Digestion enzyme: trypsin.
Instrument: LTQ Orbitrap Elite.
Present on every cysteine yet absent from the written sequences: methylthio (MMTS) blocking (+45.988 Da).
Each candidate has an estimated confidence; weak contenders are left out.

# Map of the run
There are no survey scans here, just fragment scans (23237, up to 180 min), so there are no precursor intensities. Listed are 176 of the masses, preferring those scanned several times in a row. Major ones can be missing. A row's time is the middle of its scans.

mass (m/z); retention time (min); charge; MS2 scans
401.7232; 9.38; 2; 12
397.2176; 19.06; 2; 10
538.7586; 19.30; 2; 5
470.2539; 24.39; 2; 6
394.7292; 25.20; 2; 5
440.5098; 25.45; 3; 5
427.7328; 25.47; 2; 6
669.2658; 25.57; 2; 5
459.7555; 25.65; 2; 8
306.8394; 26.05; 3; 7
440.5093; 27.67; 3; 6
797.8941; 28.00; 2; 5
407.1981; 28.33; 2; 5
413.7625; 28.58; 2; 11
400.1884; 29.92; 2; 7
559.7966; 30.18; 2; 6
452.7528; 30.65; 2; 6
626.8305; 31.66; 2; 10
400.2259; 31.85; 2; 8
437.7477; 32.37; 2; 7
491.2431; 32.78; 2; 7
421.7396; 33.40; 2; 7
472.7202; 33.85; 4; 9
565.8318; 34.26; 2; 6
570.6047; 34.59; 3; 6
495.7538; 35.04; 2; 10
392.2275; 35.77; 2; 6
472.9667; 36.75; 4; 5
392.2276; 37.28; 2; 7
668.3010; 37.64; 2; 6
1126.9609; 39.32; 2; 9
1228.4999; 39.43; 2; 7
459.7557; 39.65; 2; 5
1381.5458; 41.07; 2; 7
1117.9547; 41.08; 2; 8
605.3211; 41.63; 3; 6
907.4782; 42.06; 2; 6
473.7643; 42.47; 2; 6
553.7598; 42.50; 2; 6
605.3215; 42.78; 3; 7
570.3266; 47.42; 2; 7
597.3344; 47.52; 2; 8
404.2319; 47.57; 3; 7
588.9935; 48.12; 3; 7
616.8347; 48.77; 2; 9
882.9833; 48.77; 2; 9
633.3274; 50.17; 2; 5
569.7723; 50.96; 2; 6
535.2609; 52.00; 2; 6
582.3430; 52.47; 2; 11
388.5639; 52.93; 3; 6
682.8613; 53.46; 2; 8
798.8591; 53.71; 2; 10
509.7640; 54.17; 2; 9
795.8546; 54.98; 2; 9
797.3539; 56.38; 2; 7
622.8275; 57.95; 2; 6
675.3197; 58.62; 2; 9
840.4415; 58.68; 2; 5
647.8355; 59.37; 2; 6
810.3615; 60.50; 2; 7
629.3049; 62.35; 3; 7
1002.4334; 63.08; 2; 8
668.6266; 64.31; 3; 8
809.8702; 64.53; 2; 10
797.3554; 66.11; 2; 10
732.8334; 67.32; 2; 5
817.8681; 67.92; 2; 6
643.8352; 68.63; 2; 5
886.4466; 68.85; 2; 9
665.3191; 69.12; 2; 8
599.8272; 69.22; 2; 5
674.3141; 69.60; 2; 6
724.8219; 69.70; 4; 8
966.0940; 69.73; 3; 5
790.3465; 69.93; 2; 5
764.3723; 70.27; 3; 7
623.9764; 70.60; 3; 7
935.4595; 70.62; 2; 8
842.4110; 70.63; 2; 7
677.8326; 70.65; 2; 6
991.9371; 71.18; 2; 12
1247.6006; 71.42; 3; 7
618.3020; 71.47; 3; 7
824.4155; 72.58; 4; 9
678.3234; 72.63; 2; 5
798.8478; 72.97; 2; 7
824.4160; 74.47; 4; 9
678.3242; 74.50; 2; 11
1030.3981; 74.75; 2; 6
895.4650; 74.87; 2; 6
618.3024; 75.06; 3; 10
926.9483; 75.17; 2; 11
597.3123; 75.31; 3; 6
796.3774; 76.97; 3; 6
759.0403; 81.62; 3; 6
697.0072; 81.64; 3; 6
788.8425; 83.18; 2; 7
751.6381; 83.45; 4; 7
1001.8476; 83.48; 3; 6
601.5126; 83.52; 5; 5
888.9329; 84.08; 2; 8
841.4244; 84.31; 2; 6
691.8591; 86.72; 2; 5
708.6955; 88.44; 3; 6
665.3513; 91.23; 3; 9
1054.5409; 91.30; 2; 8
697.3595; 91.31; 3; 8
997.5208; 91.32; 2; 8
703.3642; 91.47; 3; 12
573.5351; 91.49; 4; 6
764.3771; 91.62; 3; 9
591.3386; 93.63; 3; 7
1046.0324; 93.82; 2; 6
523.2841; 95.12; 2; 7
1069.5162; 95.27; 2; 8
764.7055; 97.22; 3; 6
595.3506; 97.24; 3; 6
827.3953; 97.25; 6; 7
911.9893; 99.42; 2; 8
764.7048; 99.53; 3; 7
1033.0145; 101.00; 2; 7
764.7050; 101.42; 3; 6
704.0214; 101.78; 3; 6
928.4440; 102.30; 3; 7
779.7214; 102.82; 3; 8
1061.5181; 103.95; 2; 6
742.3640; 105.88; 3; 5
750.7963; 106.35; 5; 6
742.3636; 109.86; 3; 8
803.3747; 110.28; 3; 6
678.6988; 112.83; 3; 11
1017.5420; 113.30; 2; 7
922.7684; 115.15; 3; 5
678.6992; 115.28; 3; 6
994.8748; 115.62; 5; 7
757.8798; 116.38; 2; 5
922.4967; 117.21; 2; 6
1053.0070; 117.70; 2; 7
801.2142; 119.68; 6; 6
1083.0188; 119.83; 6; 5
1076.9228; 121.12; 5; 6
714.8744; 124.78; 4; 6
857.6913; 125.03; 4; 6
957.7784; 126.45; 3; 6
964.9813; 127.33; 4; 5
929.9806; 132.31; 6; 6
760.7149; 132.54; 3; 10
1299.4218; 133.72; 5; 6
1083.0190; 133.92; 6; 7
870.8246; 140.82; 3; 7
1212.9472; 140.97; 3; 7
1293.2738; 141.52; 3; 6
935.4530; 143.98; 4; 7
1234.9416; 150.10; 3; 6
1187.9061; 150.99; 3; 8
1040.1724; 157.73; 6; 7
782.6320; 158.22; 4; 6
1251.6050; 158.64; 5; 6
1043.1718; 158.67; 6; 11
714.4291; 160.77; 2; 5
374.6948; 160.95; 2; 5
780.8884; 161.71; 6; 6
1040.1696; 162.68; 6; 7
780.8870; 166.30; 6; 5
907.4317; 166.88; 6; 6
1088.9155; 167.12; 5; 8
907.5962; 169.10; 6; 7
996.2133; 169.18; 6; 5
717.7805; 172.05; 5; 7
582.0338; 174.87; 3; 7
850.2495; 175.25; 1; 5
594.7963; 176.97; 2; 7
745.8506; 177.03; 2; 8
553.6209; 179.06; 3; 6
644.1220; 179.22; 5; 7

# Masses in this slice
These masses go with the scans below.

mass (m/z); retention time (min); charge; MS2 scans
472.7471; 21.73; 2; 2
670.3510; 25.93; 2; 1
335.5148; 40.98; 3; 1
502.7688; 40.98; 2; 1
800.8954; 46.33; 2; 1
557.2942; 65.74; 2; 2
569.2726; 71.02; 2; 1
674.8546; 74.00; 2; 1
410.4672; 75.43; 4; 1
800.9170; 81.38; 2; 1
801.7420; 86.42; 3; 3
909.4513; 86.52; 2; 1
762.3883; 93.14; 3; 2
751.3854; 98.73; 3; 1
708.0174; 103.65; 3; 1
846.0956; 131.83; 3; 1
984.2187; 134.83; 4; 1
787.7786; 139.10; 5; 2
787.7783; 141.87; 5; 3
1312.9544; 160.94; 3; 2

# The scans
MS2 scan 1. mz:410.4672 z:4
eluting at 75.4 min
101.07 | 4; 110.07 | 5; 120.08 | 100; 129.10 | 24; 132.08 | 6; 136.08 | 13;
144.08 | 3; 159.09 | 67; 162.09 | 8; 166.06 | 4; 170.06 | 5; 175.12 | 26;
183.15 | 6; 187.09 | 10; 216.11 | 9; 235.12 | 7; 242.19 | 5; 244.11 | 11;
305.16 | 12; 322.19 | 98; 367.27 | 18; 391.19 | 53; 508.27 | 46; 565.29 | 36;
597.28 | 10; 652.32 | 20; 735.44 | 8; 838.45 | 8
Peak annotations:
175.12 → y1
322.19 → y2
508.27 → y3
565.29 → y4
652.32 → y5
242.19 → b2
838.45 → b7
305.16 → y2-NH3
391.19 → y6-H2O 2+
244.11 → int GW
597.28 → int PHQYA
101.07 → imm(Q)
110.07 → imm(H)
120.08 → imm(F)
136.08 → imm(Y)
159.09 → imm(W)
Peptide candidates:
* KLPHQYAFSGWFR isolated at M+2, secure, 99%

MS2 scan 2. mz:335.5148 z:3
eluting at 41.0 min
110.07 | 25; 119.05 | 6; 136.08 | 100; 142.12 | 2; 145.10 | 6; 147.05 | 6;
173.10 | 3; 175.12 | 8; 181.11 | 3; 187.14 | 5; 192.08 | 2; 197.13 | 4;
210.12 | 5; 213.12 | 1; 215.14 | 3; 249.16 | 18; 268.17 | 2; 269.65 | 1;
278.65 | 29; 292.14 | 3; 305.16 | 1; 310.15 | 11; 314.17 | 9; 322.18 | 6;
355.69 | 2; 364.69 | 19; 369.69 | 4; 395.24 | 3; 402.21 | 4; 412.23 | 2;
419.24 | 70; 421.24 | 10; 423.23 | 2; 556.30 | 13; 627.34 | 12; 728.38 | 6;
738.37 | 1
Peak annotations:
175.12 → y1
419.24 → y3
210.12 → y3 2+
556.30 → y4
278.65 → y4 2+
627.34 → y5
314.17 → y5 2+
728.38 → y6
364.69 → y6 2+
421.24 → y7 2+
305.16 → y2-NH3
402.21 → y3-NH3
355.69 → y6-H2O 2+
412.23 → y7-H2O 2+
249.16 → a2
187.14 → int LT-CO
197.13 → int LT-H2O
215.14 → int LT
292.14 → int TAH-H2O
310.15 → int TAH
423.23 → int LTAH
110.07 → imm(H)
136.08 → imm(Y)
Peptide candidates:
* YLTAHPFR, secure, 99%

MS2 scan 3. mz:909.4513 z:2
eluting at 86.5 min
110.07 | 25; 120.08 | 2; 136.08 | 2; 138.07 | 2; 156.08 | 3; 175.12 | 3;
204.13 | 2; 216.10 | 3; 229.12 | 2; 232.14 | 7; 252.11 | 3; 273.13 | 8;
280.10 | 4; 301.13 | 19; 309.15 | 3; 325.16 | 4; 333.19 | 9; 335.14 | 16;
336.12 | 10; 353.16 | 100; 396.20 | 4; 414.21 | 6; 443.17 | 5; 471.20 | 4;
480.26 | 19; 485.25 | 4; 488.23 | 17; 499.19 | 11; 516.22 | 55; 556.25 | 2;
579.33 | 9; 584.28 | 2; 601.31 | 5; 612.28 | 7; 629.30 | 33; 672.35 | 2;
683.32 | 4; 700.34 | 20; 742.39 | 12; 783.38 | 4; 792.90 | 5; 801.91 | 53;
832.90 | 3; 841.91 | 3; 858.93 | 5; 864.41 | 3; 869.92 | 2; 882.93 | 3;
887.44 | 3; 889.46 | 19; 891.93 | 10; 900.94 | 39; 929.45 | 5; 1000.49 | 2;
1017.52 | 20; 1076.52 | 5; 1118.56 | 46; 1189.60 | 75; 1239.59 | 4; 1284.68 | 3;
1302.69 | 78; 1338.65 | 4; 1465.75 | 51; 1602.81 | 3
Peak annotations:
175.12 → y1
232.14 → y2
333.19 → y3
480.26 → y4
579.33 → y5
742.39 → y6
889.46 → y7
1017.52 → y8
1118.56 → y9
1189.60 → y10
1302.69 → y11
1465.75 → y12
1602.81 → y13
801.91 → y13 2+
858.93 → y14 2+
216.10 → b2
353.16 → b3
516.22 → b4
629.30 → b5
700.34 → b6
929.45 → b8
1076.52 → b9
1239.59 → b10
1338.65 → b11
1000.49 → y8-NH3
1284.68 → y11-H2O
792.90 → y13-H2O 2+
335.14 → b3-H2O
499.19 → b4-NH3
612.28 → b5-NH3
683.32 → b6-NH3
783.38 → b7-H2O
325.16 → a3
488.23 → a4
601.31 → a5
672.35 → a6
900.94 → parent-NH3 2+
252.11 → int NH
273.13 → int HY-CO
301.13 → int HY
485.25 → int HYLA
110.07 → imm(H)
120.08 → imm(F)
136.08 → imm(Y)
Peptide candidates:
* TNHYLATQFYVFTGR, secure, 99%

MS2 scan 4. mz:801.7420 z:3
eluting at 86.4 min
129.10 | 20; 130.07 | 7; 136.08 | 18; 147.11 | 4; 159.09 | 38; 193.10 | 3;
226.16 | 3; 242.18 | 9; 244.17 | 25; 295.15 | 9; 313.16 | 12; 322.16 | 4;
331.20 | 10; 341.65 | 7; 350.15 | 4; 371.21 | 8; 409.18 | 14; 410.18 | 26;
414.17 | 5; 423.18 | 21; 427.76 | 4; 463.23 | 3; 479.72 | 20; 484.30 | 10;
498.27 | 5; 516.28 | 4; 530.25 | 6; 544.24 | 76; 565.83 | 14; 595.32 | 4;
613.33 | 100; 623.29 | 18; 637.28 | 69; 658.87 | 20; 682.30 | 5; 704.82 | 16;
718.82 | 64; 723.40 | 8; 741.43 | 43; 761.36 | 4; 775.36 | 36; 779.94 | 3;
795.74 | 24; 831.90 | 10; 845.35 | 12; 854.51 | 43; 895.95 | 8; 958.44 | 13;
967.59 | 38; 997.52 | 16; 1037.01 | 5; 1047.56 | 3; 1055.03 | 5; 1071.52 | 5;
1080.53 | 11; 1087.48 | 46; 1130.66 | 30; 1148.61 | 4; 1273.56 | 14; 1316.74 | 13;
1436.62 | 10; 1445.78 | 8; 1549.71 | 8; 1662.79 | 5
Peak annotations:
147.11 → y1
244.17 → y2
331.20 → y3
516.28 → y5
613.33 → y6
741.43 → y7
1662.79 → b15
831.90 → b15 2+
895.95 → b16 2+
1037.01 → b19 2+
1080.53 → b20 2+
129.10 → y1-H2O
226.16 → y2-H2O
498.27 → y5-H2O
595.32 → y6-H2O
1071.52 → b20-H2O 2+
795.74 → parent-H2O 3+
136.08 → imm(Y)
159.09 → imm(W)
Peptide candidates:
* KASQNVGSDVAWYQQKPGQSPK, favoured, 75%

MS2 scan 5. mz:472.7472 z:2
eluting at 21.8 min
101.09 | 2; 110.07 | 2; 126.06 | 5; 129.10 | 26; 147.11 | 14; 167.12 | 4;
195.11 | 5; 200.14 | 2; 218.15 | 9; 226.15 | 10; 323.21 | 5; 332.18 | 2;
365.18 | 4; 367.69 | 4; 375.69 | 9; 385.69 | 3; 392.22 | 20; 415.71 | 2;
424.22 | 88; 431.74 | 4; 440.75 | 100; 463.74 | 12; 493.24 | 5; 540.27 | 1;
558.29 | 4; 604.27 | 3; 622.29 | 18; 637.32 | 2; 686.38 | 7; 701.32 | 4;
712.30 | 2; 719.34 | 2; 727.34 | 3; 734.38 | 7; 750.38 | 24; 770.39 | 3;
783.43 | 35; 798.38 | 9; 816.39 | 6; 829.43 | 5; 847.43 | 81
Peak annotations:
147.11 → y1
218.15 → y2
365.18 → y3
493.24 → y4
622.29 → y5
750.38 → y6
375.69 → y6 2+
847.43 → y7
424.22 → y7 2+
195.11 → b2
323.21 → b3
727.34 → b6
798.38 → b7
129.10 → y1-H2O
200.14 → y2-H2O
558.29 → y5-CH4SO
604.27 → y5-H2O
686.38 → y6-CH4SO
783.43 → y7-CH4SO
829.43 → y7-H2O
392.22 → y7-CH4SO 2+
734.38 → b7-CH4SO
167.12 → a2
770.39 → a7
440.75 → parent-CH4SO 2+
463.74 → parent-H2O 2+
226.15 → int PK
701.32 → int PKEQM(ox)A
Peptide candidates:
* PPKEQM(ox)AK, secure, 99%

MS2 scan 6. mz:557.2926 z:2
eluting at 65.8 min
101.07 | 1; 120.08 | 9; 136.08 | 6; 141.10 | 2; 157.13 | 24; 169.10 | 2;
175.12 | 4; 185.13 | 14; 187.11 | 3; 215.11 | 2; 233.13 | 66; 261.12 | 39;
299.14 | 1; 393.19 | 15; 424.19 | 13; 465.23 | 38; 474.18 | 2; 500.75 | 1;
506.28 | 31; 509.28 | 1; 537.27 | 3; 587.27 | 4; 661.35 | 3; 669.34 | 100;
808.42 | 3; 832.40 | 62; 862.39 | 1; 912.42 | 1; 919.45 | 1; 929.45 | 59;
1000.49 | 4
Peak annotations:
175.12 → y1
393.19 → y3
506.28 → y4
669.34 → y5
832.40 → y6
929.45 → y7
465.23 → y7 2+
1000.49 → y8
500.75 → y8 2+
185.13 → b2
912.42 → y7-NH3
157.13 → a2
141.10 → int AP-CO
169.10 → int AP
233.13 → int PY-CO
261.12 → int PY
424.19 → int PYY
537.27 → int PYYI
136.08 → imm(Y)
Peptide candidates:
* LAPYYIMSR, secure, 99%

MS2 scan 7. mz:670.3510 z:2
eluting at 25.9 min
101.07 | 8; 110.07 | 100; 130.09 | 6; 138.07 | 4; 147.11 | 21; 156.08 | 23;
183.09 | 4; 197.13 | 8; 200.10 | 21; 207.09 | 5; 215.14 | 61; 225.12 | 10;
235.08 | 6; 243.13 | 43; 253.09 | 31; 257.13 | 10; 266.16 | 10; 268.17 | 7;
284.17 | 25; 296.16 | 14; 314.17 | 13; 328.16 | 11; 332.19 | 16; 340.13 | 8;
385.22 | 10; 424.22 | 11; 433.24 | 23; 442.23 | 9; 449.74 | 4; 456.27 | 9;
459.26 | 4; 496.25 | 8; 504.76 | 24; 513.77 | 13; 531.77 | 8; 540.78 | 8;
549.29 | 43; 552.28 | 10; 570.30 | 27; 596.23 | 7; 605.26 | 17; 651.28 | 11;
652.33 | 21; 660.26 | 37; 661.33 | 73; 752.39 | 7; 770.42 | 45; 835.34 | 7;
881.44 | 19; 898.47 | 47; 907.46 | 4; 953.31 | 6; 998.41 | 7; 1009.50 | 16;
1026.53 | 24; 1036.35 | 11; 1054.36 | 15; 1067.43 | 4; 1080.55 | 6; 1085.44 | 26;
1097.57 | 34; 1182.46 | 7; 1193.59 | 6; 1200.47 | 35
Peak annotations:
147.11 → y1
332.19 → y3
433.24 → y4
898.47 → y8
449.74 → y8 2+
1026.53 → y9
513.77 → y9 2+
1097.57 → y10
549.29 → y10 2+
243.13 → b2
314.17 → b3
442.23 → b4
907.46 → b8
504.76 → b9 2+
1193.59 → b11
130.09 → y1-NH3
1009.50 → y9-NH3
1080.55 → y10-NH3
540.78 → y10-NH3 2+
225.12 → b2-H2O
296.16 → b3-H2O
424.22 → b4-H2O
552.28 → b5-H2O
652.33 → b6-NH3
752.39 → b7-H2O
496.25 → b9-NH3 2+
215.14 → a2
200.10 → int AQ
328.16 → int AQQ
110.07 → imm(H)
Peptide candidates:
* ELAQQVTHTGQK, secure, 99%

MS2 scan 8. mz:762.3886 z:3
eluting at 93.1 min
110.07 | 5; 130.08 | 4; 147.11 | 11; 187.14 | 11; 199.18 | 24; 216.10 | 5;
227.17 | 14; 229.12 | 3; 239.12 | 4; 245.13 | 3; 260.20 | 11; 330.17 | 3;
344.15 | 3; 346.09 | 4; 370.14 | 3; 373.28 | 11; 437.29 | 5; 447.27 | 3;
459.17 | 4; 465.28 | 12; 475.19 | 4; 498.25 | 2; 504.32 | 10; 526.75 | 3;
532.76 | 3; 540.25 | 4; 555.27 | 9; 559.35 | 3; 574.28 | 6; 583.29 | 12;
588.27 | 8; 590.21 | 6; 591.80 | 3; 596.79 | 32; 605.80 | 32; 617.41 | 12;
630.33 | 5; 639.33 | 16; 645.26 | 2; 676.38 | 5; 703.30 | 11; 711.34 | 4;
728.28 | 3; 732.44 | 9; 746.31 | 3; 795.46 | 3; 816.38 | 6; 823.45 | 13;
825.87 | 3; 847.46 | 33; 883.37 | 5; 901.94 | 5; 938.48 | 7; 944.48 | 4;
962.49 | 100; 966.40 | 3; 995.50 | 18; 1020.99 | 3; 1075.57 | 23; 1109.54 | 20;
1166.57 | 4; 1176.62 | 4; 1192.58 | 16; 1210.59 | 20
Peak annotations: none
Peptide candidates: not identified

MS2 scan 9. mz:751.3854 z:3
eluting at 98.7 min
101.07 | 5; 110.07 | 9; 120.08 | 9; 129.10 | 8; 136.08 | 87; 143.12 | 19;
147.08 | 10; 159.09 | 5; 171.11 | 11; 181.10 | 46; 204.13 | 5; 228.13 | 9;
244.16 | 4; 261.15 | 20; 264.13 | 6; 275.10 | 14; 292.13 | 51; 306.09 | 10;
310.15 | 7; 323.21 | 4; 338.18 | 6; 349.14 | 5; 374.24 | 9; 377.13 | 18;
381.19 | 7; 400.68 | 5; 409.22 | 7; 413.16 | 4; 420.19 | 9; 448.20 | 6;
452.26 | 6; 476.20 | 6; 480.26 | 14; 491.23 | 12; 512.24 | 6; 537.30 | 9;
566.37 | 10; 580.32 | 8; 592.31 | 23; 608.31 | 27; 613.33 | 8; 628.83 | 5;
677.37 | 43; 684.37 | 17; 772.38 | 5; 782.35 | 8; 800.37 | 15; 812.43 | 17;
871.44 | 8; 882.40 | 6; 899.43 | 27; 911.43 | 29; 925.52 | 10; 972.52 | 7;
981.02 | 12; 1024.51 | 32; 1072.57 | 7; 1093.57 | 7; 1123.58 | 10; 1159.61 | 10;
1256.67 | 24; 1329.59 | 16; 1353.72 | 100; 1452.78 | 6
Peak annotations:
204.13 → y2
261.15 → y3
374.24 → y4
537.30 → y5
684.37 → y6
812.43 → y7
925.52 → y8
1072.57 → y9
1159.61 → y10
580.32 → y10 2+
1256.67 → y11
628.83 → y11 2+
1353.72 → y12
677.37 → y12 2+
1452.78 → y13
981.02 → y18 2+
292.13 → b2
420.19 → b3
491.23 → b4
800.37 → b7
400.68 → b7 2+
899.43 → b8
129.10 → y1-H2O
972.52 → y18-NH3 2+
275.10 → b2-NH3
782.35 → b7-H2O
882.40 → b8-NH3
264.13 → a2
772.38 → a7
871.44 → a8
143.12 → int LG-CO
171.11 → int LG
228.13 → int LGG
310.15 → int ATH
338.18 → int THV
381.19 → int AATH
409.22 → int ATHV
101.07 → imm(Q)
110.07 → imm(H)
120.08 → imm(F)
136.08 → imm(Y)
Peptide candidates:
* YQQAATHVPPSFLQFYLGGK, secure, 99%

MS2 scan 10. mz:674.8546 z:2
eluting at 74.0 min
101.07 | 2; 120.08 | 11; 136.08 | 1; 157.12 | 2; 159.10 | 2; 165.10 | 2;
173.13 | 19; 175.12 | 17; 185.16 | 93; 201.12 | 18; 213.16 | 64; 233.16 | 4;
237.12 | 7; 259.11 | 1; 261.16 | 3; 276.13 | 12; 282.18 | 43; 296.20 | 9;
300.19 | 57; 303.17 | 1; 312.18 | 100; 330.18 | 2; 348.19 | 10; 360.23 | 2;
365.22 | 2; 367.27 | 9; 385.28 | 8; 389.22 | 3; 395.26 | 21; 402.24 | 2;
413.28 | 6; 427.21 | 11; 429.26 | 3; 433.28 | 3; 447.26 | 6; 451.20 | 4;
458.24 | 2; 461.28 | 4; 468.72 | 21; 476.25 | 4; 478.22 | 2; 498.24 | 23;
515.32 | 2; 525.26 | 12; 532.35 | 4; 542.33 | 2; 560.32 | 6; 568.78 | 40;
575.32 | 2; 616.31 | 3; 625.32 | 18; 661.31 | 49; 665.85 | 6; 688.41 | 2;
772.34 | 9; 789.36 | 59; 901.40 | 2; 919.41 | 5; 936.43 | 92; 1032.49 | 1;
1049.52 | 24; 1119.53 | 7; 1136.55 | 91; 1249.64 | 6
Peak annotations:
175.12 → y1
312.18 → y2
427.21 → y3
498.24 → y4
661.31 → y5
789.36 → y6
936.43 → y7
468.72 → y7 2+
1049.52 → y8
525.26 → y8 2+
1136.55 → y9
568.78 → y9 2+
1249.64 → y10
625.32 → y10 2+
213.16 → b2
300.19 → b3
413.28 → b4
688.41 → b6
772.34 → y6-NH3
919.41 → y7-NH3
1032.49 → y8-NH3
1119.53 → y9-NH3
616.31 → y10-H2O 2+
282.18 → b3-H2O
542.33 → b5-H2O
185.16 → a2
665.85 → parent-H2O 2+
173.13 → int LS-CO
201.12 → int LS
233.16 → int LF-CO
261.16 → int LF
276.13 → int FQ
330.18 → int SLF-H2O
348.19 → int SLF
389.22 → int LFQ
461.28 → int LSLF
476.25 → int SLFQ
101.07 → imm(Q)
120.08 → imm(F)
136.08 → imm(Y)
Peptide candidates:
* VLSLFQYADHR, secure, 99%

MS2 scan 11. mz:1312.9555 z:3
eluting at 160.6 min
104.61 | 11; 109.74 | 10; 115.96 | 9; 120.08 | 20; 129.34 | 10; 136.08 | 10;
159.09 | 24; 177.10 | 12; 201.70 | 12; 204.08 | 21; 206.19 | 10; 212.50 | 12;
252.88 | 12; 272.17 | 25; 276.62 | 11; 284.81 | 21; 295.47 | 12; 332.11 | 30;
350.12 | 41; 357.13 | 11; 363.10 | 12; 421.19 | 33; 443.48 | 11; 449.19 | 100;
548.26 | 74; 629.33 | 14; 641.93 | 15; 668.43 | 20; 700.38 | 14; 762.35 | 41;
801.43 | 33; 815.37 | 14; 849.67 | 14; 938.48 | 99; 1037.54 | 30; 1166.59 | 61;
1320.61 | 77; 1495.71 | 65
Peak annotations:
272.17 → y2
629.33 → y5
700.38 → y6
801.43 → y7
938.48 → y8
1037.54 → y9
1166.59 → y10
350.12 → b3
449.19 → b4
548.26 → b5
762.35 → b7
332.11 → b3-H2O
421.19 → a4
120.08 → imm(F)
159.09 → imm(W)
Peptide candidates:
* VTCVVVDVSEEEPDVQFSWFVNNVEVHTAQTQPR isolated at M+3, probable, 85%

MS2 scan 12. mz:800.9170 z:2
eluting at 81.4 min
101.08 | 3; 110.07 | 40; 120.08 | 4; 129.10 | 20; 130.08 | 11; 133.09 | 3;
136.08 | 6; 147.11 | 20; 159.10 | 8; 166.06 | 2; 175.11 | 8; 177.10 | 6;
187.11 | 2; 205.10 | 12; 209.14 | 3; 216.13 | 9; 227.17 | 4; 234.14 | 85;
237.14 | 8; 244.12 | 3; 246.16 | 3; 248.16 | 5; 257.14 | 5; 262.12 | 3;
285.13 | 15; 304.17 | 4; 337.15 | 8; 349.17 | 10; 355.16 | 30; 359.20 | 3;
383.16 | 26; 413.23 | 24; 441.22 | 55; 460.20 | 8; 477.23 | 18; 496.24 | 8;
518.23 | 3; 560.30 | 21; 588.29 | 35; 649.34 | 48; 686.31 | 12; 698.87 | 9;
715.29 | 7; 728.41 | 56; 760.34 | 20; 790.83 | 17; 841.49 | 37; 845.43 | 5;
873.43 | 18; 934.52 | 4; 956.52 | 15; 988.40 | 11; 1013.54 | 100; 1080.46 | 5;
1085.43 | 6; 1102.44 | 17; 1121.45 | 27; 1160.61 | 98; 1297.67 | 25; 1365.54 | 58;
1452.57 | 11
Peak annotations:
246.16 → y2
728.41 → y7
841.49 → y8
956.52 → y9
1013.54 → y10
1160.61 → y11
1297.67 → y12
649.34 → y12 2+
698.87 → y13 2+
205.10 → b2
304.17 → b3
441.22 → b4
588.29 → b5
760.34 → b7
873.43 → b8
177.10 → a2
413.23 → a4
560.30 → a5
845.43 → a8
209.14 → int VH-CO
237.14 → int VH
257.14 → int HF-CO
285.13 → int HF
110.07 → imm(H)
120.08 → imm(F)
Peptide candidates:
* GFVHFGDLPGQTVAR, secure, 99%

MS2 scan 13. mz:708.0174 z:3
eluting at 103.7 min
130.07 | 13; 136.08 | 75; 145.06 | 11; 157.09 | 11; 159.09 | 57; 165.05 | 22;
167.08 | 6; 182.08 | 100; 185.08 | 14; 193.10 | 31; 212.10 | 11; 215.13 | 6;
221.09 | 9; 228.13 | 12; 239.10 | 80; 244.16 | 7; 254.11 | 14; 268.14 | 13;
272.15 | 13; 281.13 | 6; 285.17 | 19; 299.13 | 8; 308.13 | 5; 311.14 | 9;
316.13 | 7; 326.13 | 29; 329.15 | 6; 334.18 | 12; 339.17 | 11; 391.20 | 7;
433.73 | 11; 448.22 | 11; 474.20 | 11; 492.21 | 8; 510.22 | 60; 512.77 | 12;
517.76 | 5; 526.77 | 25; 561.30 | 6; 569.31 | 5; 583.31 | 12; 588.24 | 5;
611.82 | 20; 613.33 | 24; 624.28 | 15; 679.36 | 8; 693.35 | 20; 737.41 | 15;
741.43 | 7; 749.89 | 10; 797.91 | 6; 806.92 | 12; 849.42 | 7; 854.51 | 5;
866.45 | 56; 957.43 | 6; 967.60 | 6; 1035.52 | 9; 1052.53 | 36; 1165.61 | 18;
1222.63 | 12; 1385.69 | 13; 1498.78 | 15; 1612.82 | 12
Peak annotations:
182.08 → y1
239.10 → y2
326.13 → y3
510.22 → y5
957.43 → y9
285.17 → b2
737.41 → b7
866.45 → b8
433.73 → b8 2+
1052.53 → b9
526.77 → b9 2+
1165.61 → b10
583.31 → b10 2+
1222.63 → b11
611.82 → b11 2+
1385.69 → b12
693.35 → b12 2+
1498.78 → b13
749.89 → b13 2+
1612.82 → b14
806.92 → b14 2+
221.09 → y2-H2O
308.13 → y3-H2O
492.21 → y5-H2O
268.14 → b2-NH3
849.42 → b8-NH3
517.76 → b9-H2O 2+
797.91 → b14-H2O 2+
145.06 → int SG
212.10 → int NP
228.13 → int IN
329.15 → int PSSG
334.18 → int IGY
391.20 → int YIN
448.22 → int GYIN
136.08 → imm(Y)
159.09 → imm(W)
Peptide candidates:
* QRPGQGLEWIGYINPSSGY, secure, 99%

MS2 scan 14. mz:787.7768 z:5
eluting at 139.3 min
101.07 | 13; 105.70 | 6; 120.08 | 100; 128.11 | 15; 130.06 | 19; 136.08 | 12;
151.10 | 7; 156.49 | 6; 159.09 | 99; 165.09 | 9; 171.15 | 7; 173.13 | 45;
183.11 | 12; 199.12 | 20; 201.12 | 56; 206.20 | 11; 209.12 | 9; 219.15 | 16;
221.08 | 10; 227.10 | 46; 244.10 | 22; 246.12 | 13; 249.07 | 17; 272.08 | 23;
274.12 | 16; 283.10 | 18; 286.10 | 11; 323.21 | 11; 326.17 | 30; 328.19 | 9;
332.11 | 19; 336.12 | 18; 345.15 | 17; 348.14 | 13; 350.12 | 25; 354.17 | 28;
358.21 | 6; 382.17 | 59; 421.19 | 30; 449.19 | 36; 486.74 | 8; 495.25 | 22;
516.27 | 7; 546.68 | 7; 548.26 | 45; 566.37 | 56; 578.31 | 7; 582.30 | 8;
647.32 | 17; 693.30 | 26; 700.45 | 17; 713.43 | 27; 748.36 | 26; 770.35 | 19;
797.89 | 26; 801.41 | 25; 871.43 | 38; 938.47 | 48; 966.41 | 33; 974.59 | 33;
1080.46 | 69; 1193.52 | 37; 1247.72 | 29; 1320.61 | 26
Peak annotations:
801.41 → y7
938.47 → y8
748.36 → y13 2+
797.89 → y14 2+
871.43 → y15 2+
201.12 → b2
350.12 → b3
449.19 → b4
548.26 → b5
647.32 → b6
1320.61 → b12
183.11 → b2-H2O
332.11 → b3-H2O
173.13 → a2
421.19 → a4
221.08 → int CV-CO
227.10 → int PE
246.12 → int SW-CO
249.07 → int CV
274.12 → int SW
326.17 → int PEV
328.19 → int VDI
348.14 → int CVV
101.07 → imm(Q)
120.08 → imm(F)
159.09 → imm(W)
Peptide candidates:
* VTCVVVDISKDDPEVQFSWFVDDVEVHTAQTQPR, probable, 90%

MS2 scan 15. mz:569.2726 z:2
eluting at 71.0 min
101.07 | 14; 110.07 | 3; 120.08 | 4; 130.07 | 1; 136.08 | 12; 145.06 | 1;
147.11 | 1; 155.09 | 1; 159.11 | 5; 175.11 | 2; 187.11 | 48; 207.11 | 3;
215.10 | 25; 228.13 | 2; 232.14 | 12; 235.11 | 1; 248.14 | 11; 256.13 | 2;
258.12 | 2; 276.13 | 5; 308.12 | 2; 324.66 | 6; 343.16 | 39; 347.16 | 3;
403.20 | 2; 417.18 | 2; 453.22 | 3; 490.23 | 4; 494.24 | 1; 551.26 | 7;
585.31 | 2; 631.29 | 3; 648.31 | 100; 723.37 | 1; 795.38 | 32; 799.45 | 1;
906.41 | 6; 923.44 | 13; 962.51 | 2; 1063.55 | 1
Peak annotations:
232.14 → y2
494.24 → y4
551.26 → y5
276.13 → y5 2+
648.31 → y6
324.66 → y6 2+
795.38 → y7
923.44 → y8
215.10 → b2
343.16 → b3
490.23 → b4
631.29 → y6-NH3
187.11 → a2
228.13 → int VQ
417.18 → int PGFN(deam)
101.07 → imm(Q)
120.08 → imm(F)
Peptide candidates:
* DVQFPGFN(deam)GR, probable, 85%

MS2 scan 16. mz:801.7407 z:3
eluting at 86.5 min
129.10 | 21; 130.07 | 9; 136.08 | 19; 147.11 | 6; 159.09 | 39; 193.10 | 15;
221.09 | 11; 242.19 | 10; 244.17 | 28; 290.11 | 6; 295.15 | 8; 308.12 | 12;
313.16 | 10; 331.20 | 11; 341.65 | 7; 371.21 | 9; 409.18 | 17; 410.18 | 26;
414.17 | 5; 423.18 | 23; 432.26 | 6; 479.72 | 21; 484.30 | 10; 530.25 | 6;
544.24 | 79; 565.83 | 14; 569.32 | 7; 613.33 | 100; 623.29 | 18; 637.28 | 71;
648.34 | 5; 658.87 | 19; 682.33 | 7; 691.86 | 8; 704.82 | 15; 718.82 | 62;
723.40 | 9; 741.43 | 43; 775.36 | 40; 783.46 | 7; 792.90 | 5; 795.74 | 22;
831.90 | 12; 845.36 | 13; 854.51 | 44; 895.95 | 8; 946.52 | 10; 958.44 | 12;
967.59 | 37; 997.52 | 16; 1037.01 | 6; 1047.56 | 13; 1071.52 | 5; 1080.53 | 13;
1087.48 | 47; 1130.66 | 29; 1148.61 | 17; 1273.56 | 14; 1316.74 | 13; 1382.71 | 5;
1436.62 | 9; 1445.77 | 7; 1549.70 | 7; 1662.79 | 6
Peak annotations:
147.11 → y1
244.17 → y2
331.20 → y3
613.33 → y6
741.43 → y7
1662.79 → b15
831.90 → b15 2+
895.95 → b16 2+
1037.01 → b19 2+
1080.53 → b20 2+
129.10 → y1-H2O
1071.52 → b20-H2O 2+
795.74 → parent-H2O 3+
136.08 → imm(Y)
159.09 → imm(W)
Peptide candidates:
* KASQNVGSDVAWYQQKPGQSPK, favoured, 65%

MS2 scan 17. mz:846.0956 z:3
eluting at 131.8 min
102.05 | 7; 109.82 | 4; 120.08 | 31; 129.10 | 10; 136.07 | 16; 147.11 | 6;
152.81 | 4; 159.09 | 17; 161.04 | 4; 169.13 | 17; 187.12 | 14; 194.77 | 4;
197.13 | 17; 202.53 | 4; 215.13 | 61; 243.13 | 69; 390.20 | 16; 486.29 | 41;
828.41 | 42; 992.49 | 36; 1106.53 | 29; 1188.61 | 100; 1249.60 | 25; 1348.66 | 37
Peak annotations:
147.11 → y1
486.29 → y4
992.49 → y8
1188.61 → y10
243.13 → b2
390.20 → b3
1249.60 → b10
1348.66 → b11
129.10 → y1-H2O
169.13 → int VP-CO
197.13 → int VP
102.05 → imm(E)
120.08 → imm(F)
136.07 → imm(Y)
Peptide candidates:
* LEFMDLYSHLVPVYDVEPLEK, uncertain, 45%
* IEFMDLYSHLVPVYDVEPLEK, uncertain, 45%

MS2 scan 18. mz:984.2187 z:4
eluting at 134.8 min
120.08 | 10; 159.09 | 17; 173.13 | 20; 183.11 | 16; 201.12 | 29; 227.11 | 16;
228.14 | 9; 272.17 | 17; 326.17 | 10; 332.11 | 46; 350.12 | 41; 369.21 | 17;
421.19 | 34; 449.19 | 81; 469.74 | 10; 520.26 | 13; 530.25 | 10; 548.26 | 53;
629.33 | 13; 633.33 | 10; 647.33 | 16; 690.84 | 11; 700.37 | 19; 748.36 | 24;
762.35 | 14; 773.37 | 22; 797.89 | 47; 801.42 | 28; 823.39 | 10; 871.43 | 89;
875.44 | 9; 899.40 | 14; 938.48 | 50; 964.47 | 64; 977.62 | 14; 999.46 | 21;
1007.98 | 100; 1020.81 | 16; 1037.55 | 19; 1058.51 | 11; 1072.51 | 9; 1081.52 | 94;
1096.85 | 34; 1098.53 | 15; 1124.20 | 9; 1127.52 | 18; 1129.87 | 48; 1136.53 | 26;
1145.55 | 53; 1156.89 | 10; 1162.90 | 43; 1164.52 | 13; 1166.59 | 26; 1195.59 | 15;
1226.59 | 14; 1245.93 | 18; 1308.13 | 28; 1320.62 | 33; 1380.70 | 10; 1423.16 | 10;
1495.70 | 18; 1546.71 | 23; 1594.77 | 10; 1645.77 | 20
Peak annotations:
272.17 → y2
629.33 → y5
700.37 → y6
801.42 → y7
938.48 → y8
469.74 → y8 2+
1037.55 → y9
1166.59 → y10
633.33 → y11 2+
1195.59 → y31 3+
201.12 → b2
350.12 → b3
449.19 → b4
548.26 → b5
647.33 → b6
762.35 → b7
183.11 → b2-H2O
332.11 → b3-H2O
530.25 → b5-H2O
173.13 → a2
421.19 → a4
520.26 → a5
120.08 → imm(F)
159.09 → imm(W)
Peptide candidates:
* VTCVVVDVSEEEPDVQFSWFVNNVEVHTAQTQPR, probable, 90%

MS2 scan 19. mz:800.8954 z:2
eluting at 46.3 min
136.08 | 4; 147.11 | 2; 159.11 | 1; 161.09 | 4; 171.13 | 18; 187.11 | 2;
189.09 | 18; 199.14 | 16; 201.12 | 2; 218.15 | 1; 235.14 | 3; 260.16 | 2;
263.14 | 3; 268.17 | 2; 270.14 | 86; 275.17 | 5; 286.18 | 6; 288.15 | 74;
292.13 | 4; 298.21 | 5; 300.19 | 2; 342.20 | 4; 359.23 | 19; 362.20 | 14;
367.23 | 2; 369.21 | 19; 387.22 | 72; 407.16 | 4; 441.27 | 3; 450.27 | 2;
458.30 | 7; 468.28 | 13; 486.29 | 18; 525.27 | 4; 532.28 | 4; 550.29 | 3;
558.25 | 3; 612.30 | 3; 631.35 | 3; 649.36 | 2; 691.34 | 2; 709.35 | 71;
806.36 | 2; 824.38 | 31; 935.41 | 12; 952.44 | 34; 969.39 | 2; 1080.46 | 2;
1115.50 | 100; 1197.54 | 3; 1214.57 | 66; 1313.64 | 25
Peak annotations:
147.11 → y1
218.15 → y2
275.17 → y3
362.20 → y4
525.27 → y5
612.30 → y6
709.35 → y7
824.38 → y8
952.44 → y9
1115.50 → y10
558.25 → y10 2+
1214.57 → y11
1313.64 → y12
189.09 → b2
288.15 → b3
387.22 → b4
486.29 → b5
649.36 → b6
201.12 → y2-NH3
691.34 → y7-H2O
935.41 → y9-NH3
1197.54 → y11-NH3
270.14 → b3-H2O
369.21 → b4-H2O
468.28 → b5-H2O
631.35 → b6-H2O
161.09 → a2
260.16 → a3
359.23 → a4
458.30 → a5
159.11 → int SV-CO
187.11 → int SV
199.14 → int VV
235.14 → int VY-CO
263.14 → int VY
268.17 → int SVV-H2O
286.18 → int SVV
292.13 → int YQ
298.21 → int VVV
407.16 → int YQD
136.08 → imm(Y)
Peptide candidates:
* TSVVVYQDPSYSGAK, secure, 99%

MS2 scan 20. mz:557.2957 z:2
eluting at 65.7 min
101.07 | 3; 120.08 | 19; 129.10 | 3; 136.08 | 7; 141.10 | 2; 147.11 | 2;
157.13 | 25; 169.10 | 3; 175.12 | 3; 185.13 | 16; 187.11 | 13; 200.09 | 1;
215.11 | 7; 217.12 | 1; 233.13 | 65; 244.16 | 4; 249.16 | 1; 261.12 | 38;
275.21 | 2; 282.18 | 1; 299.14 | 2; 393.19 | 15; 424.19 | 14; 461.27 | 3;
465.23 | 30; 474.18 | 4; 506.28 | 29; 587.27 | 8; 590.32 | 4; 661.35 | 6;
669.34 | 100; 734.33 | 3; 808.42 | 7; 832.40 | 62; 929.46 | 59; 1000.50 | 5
The same precursor as scan 6 and at about the same time. Recurring here: scan 6's y1, y3, y4, y5, y6, y7, y7 2+ and y8.
Peak annotations:
175.12 → y1
393.19 → y3
506.28 → y4
669.34 → y5
832.40 → y6
929.46 → y7
465.23 → y7 2+
1000.50 → y8
185.13 → b2
282.18 → b3
157.13 → a2
141.10 → int AP-CO
169.10 → int AP
233.13 → int PY-CO
261.12 → int PY
424.19 → int PYY
136.08 → imm(Y)
Peptide candidates:
* LAPYYIMSR, probable, 90%

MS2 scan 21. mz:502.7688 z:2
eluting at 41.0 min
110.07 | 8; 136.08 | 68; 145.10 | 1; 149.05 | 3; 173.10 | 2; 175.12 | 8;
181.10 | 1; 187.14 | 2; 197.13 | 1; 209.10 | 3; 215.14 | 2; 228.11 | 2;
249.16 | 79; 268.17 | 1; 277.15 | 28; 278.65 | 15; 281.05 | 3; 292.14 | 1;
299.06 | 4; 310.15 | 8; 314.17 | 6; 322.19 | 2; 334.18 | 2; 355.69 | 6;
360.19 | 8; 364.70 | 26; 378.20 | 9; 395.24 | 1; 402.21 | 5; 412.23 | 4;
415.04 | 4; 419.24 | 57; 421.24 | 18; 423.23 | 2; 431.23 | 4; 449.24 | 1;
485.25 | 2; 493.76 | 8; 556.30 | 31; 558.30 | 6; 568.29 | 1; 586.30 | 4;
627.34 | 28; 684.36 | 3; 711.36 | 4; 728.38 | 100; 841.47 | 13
Same neutral mass as scan 2, in a different charge state and at about the same time. Recurring here: that scan's y3, y4, y4 2+, y5, y5 2+, y6, y6 2+ and y7 2+.
Peak annotations:
175.12 → y1
322.19 → y2
419.24 → y3
556.30 → y4
278.65 → y4 2+
627.34 → y5
314.17 → y5 2+
728.38 → y6
364.70 → y6 2+
841.47 → y7
421.24 → y7 2+
277.15 → b2
378.20 → b3
449.24 → b4
586.30 → b5
402.21 → y3-NH3
711.36 → y6-NH3
355.69 → y6-H2O 2+
412.23 → y7-H2O 2+
360.19 → b3-H2O
431.23 → b4-H2O
568.29 → b5-H2O
249.16 → a2
558.30 → a5
493.76 → parent-H2O 2+
197.13 → int LT-H2O
209.10 → int AH
215.14 → int LT
292.14 → int TAH-H2O
310.15 → int TAH
423.23 → int LTAH
110.07 → imm(H)
136.08 → imm(Y)
Peptide candidates:
* YLTAHPFR, secure, 99%

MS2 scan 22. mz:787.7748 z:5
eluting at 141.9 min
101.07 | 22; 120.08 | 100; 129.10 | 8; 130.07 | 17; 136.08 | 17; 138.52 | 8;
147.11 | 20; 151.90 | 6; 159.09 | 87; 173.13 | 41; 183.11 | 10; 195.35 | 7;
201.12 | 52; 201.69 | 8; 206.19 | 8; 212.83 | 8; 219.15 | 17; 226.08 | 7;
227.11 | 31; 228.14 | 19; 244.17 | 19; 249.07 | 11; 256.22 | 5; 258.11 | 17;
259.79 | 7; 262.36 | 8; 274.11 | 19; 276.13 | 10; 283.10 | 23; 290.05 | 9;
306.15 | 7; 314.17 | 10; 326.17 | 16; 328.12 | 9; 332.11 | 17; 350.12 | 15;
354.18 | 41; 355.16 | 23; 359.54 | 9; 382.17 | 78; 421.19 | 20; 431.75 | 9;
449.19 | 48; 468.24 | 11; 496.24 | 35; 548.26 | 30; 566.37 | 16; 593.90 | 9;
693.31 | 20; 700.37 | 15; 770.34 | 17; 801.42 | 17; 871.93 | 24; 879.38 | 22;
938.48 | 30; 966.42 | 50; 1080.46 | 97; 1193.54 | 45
Same precursor as scan 14, but 3 min later. Shared peaks include scan 14's b2, b3, b4, b5, y7 and y8.
Peak annotations:
700.37 → y6
801.42 → y7
938.48 → y8
201.12 → b2
350.12 → b3
449.19 → b4
548.26 → b5
183.11 → b2-H2O
332.11 → b3-H2O
173.13 → a2
314.17 → int VVD
326.17 → int PEV
421.19 → int FSW
101.07 → imm(Q)
120.08 → imm(F)
159.09 → imm(W)
Peptide candidates:
* VTCVVVDISKDDPEVQFSWFVDDVEVHTAQTQPR, uncertain, 50%
* VTCVVVDVSEEEPDVQFSWFVNNVEVHTAQTQPR isolated at M+1, outside chance, 5%

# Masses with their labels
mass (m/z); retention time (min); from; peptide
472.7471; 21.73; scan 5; PPKEQM(ox)AK
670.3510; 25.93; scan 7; ELAQQVTHTGQK
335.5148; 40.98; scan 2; YLTAHPFR
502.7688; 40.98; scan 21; YLTAHPFR
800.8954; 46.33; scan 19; TSVVVYQDPSYSGAK
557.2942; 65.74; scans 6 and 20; LAPYYIMSR
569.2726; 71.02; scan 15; DVQFPGFN(deam)GR
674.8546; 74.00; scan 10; VLSLFQYADHR
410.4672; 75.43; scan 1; KLPHQYAFSGWFR isolated at M+2
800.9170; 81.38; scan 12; GFVHFGDLPGQTVAR
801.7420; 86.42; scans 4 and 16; KASQNVGSDVAWYQQKPGQSPK (uncertain)
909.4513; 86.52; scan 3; TNHYLATQFYVFTGR
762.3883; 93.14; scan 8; unknown
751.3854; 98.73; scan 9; YQQAATHVPPSFLQFYLGGK
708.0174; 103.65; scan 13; QRPGQGLEWIGYINPSSGY
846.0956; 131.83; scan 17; LEFMDLYSHLVPVYDVEPLEK (I or L uncertain)
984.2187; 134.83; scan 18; VTCVVVDVSEEEPDVQFSWFVNNVEVHTAQTQPR
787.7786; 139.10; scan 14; VTCVVVDISKDDPEVQFSWFVDDVEVHTAQTQPR
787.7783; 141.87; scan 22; VTCVVVDISKDDPEVQFSWFVDDVEVHTAQTQPR (uncertain)
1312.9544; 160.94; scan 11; VTCVVVDVSEEEPDVQFSWFVNNVEVHTAQTQPR isolated at M+3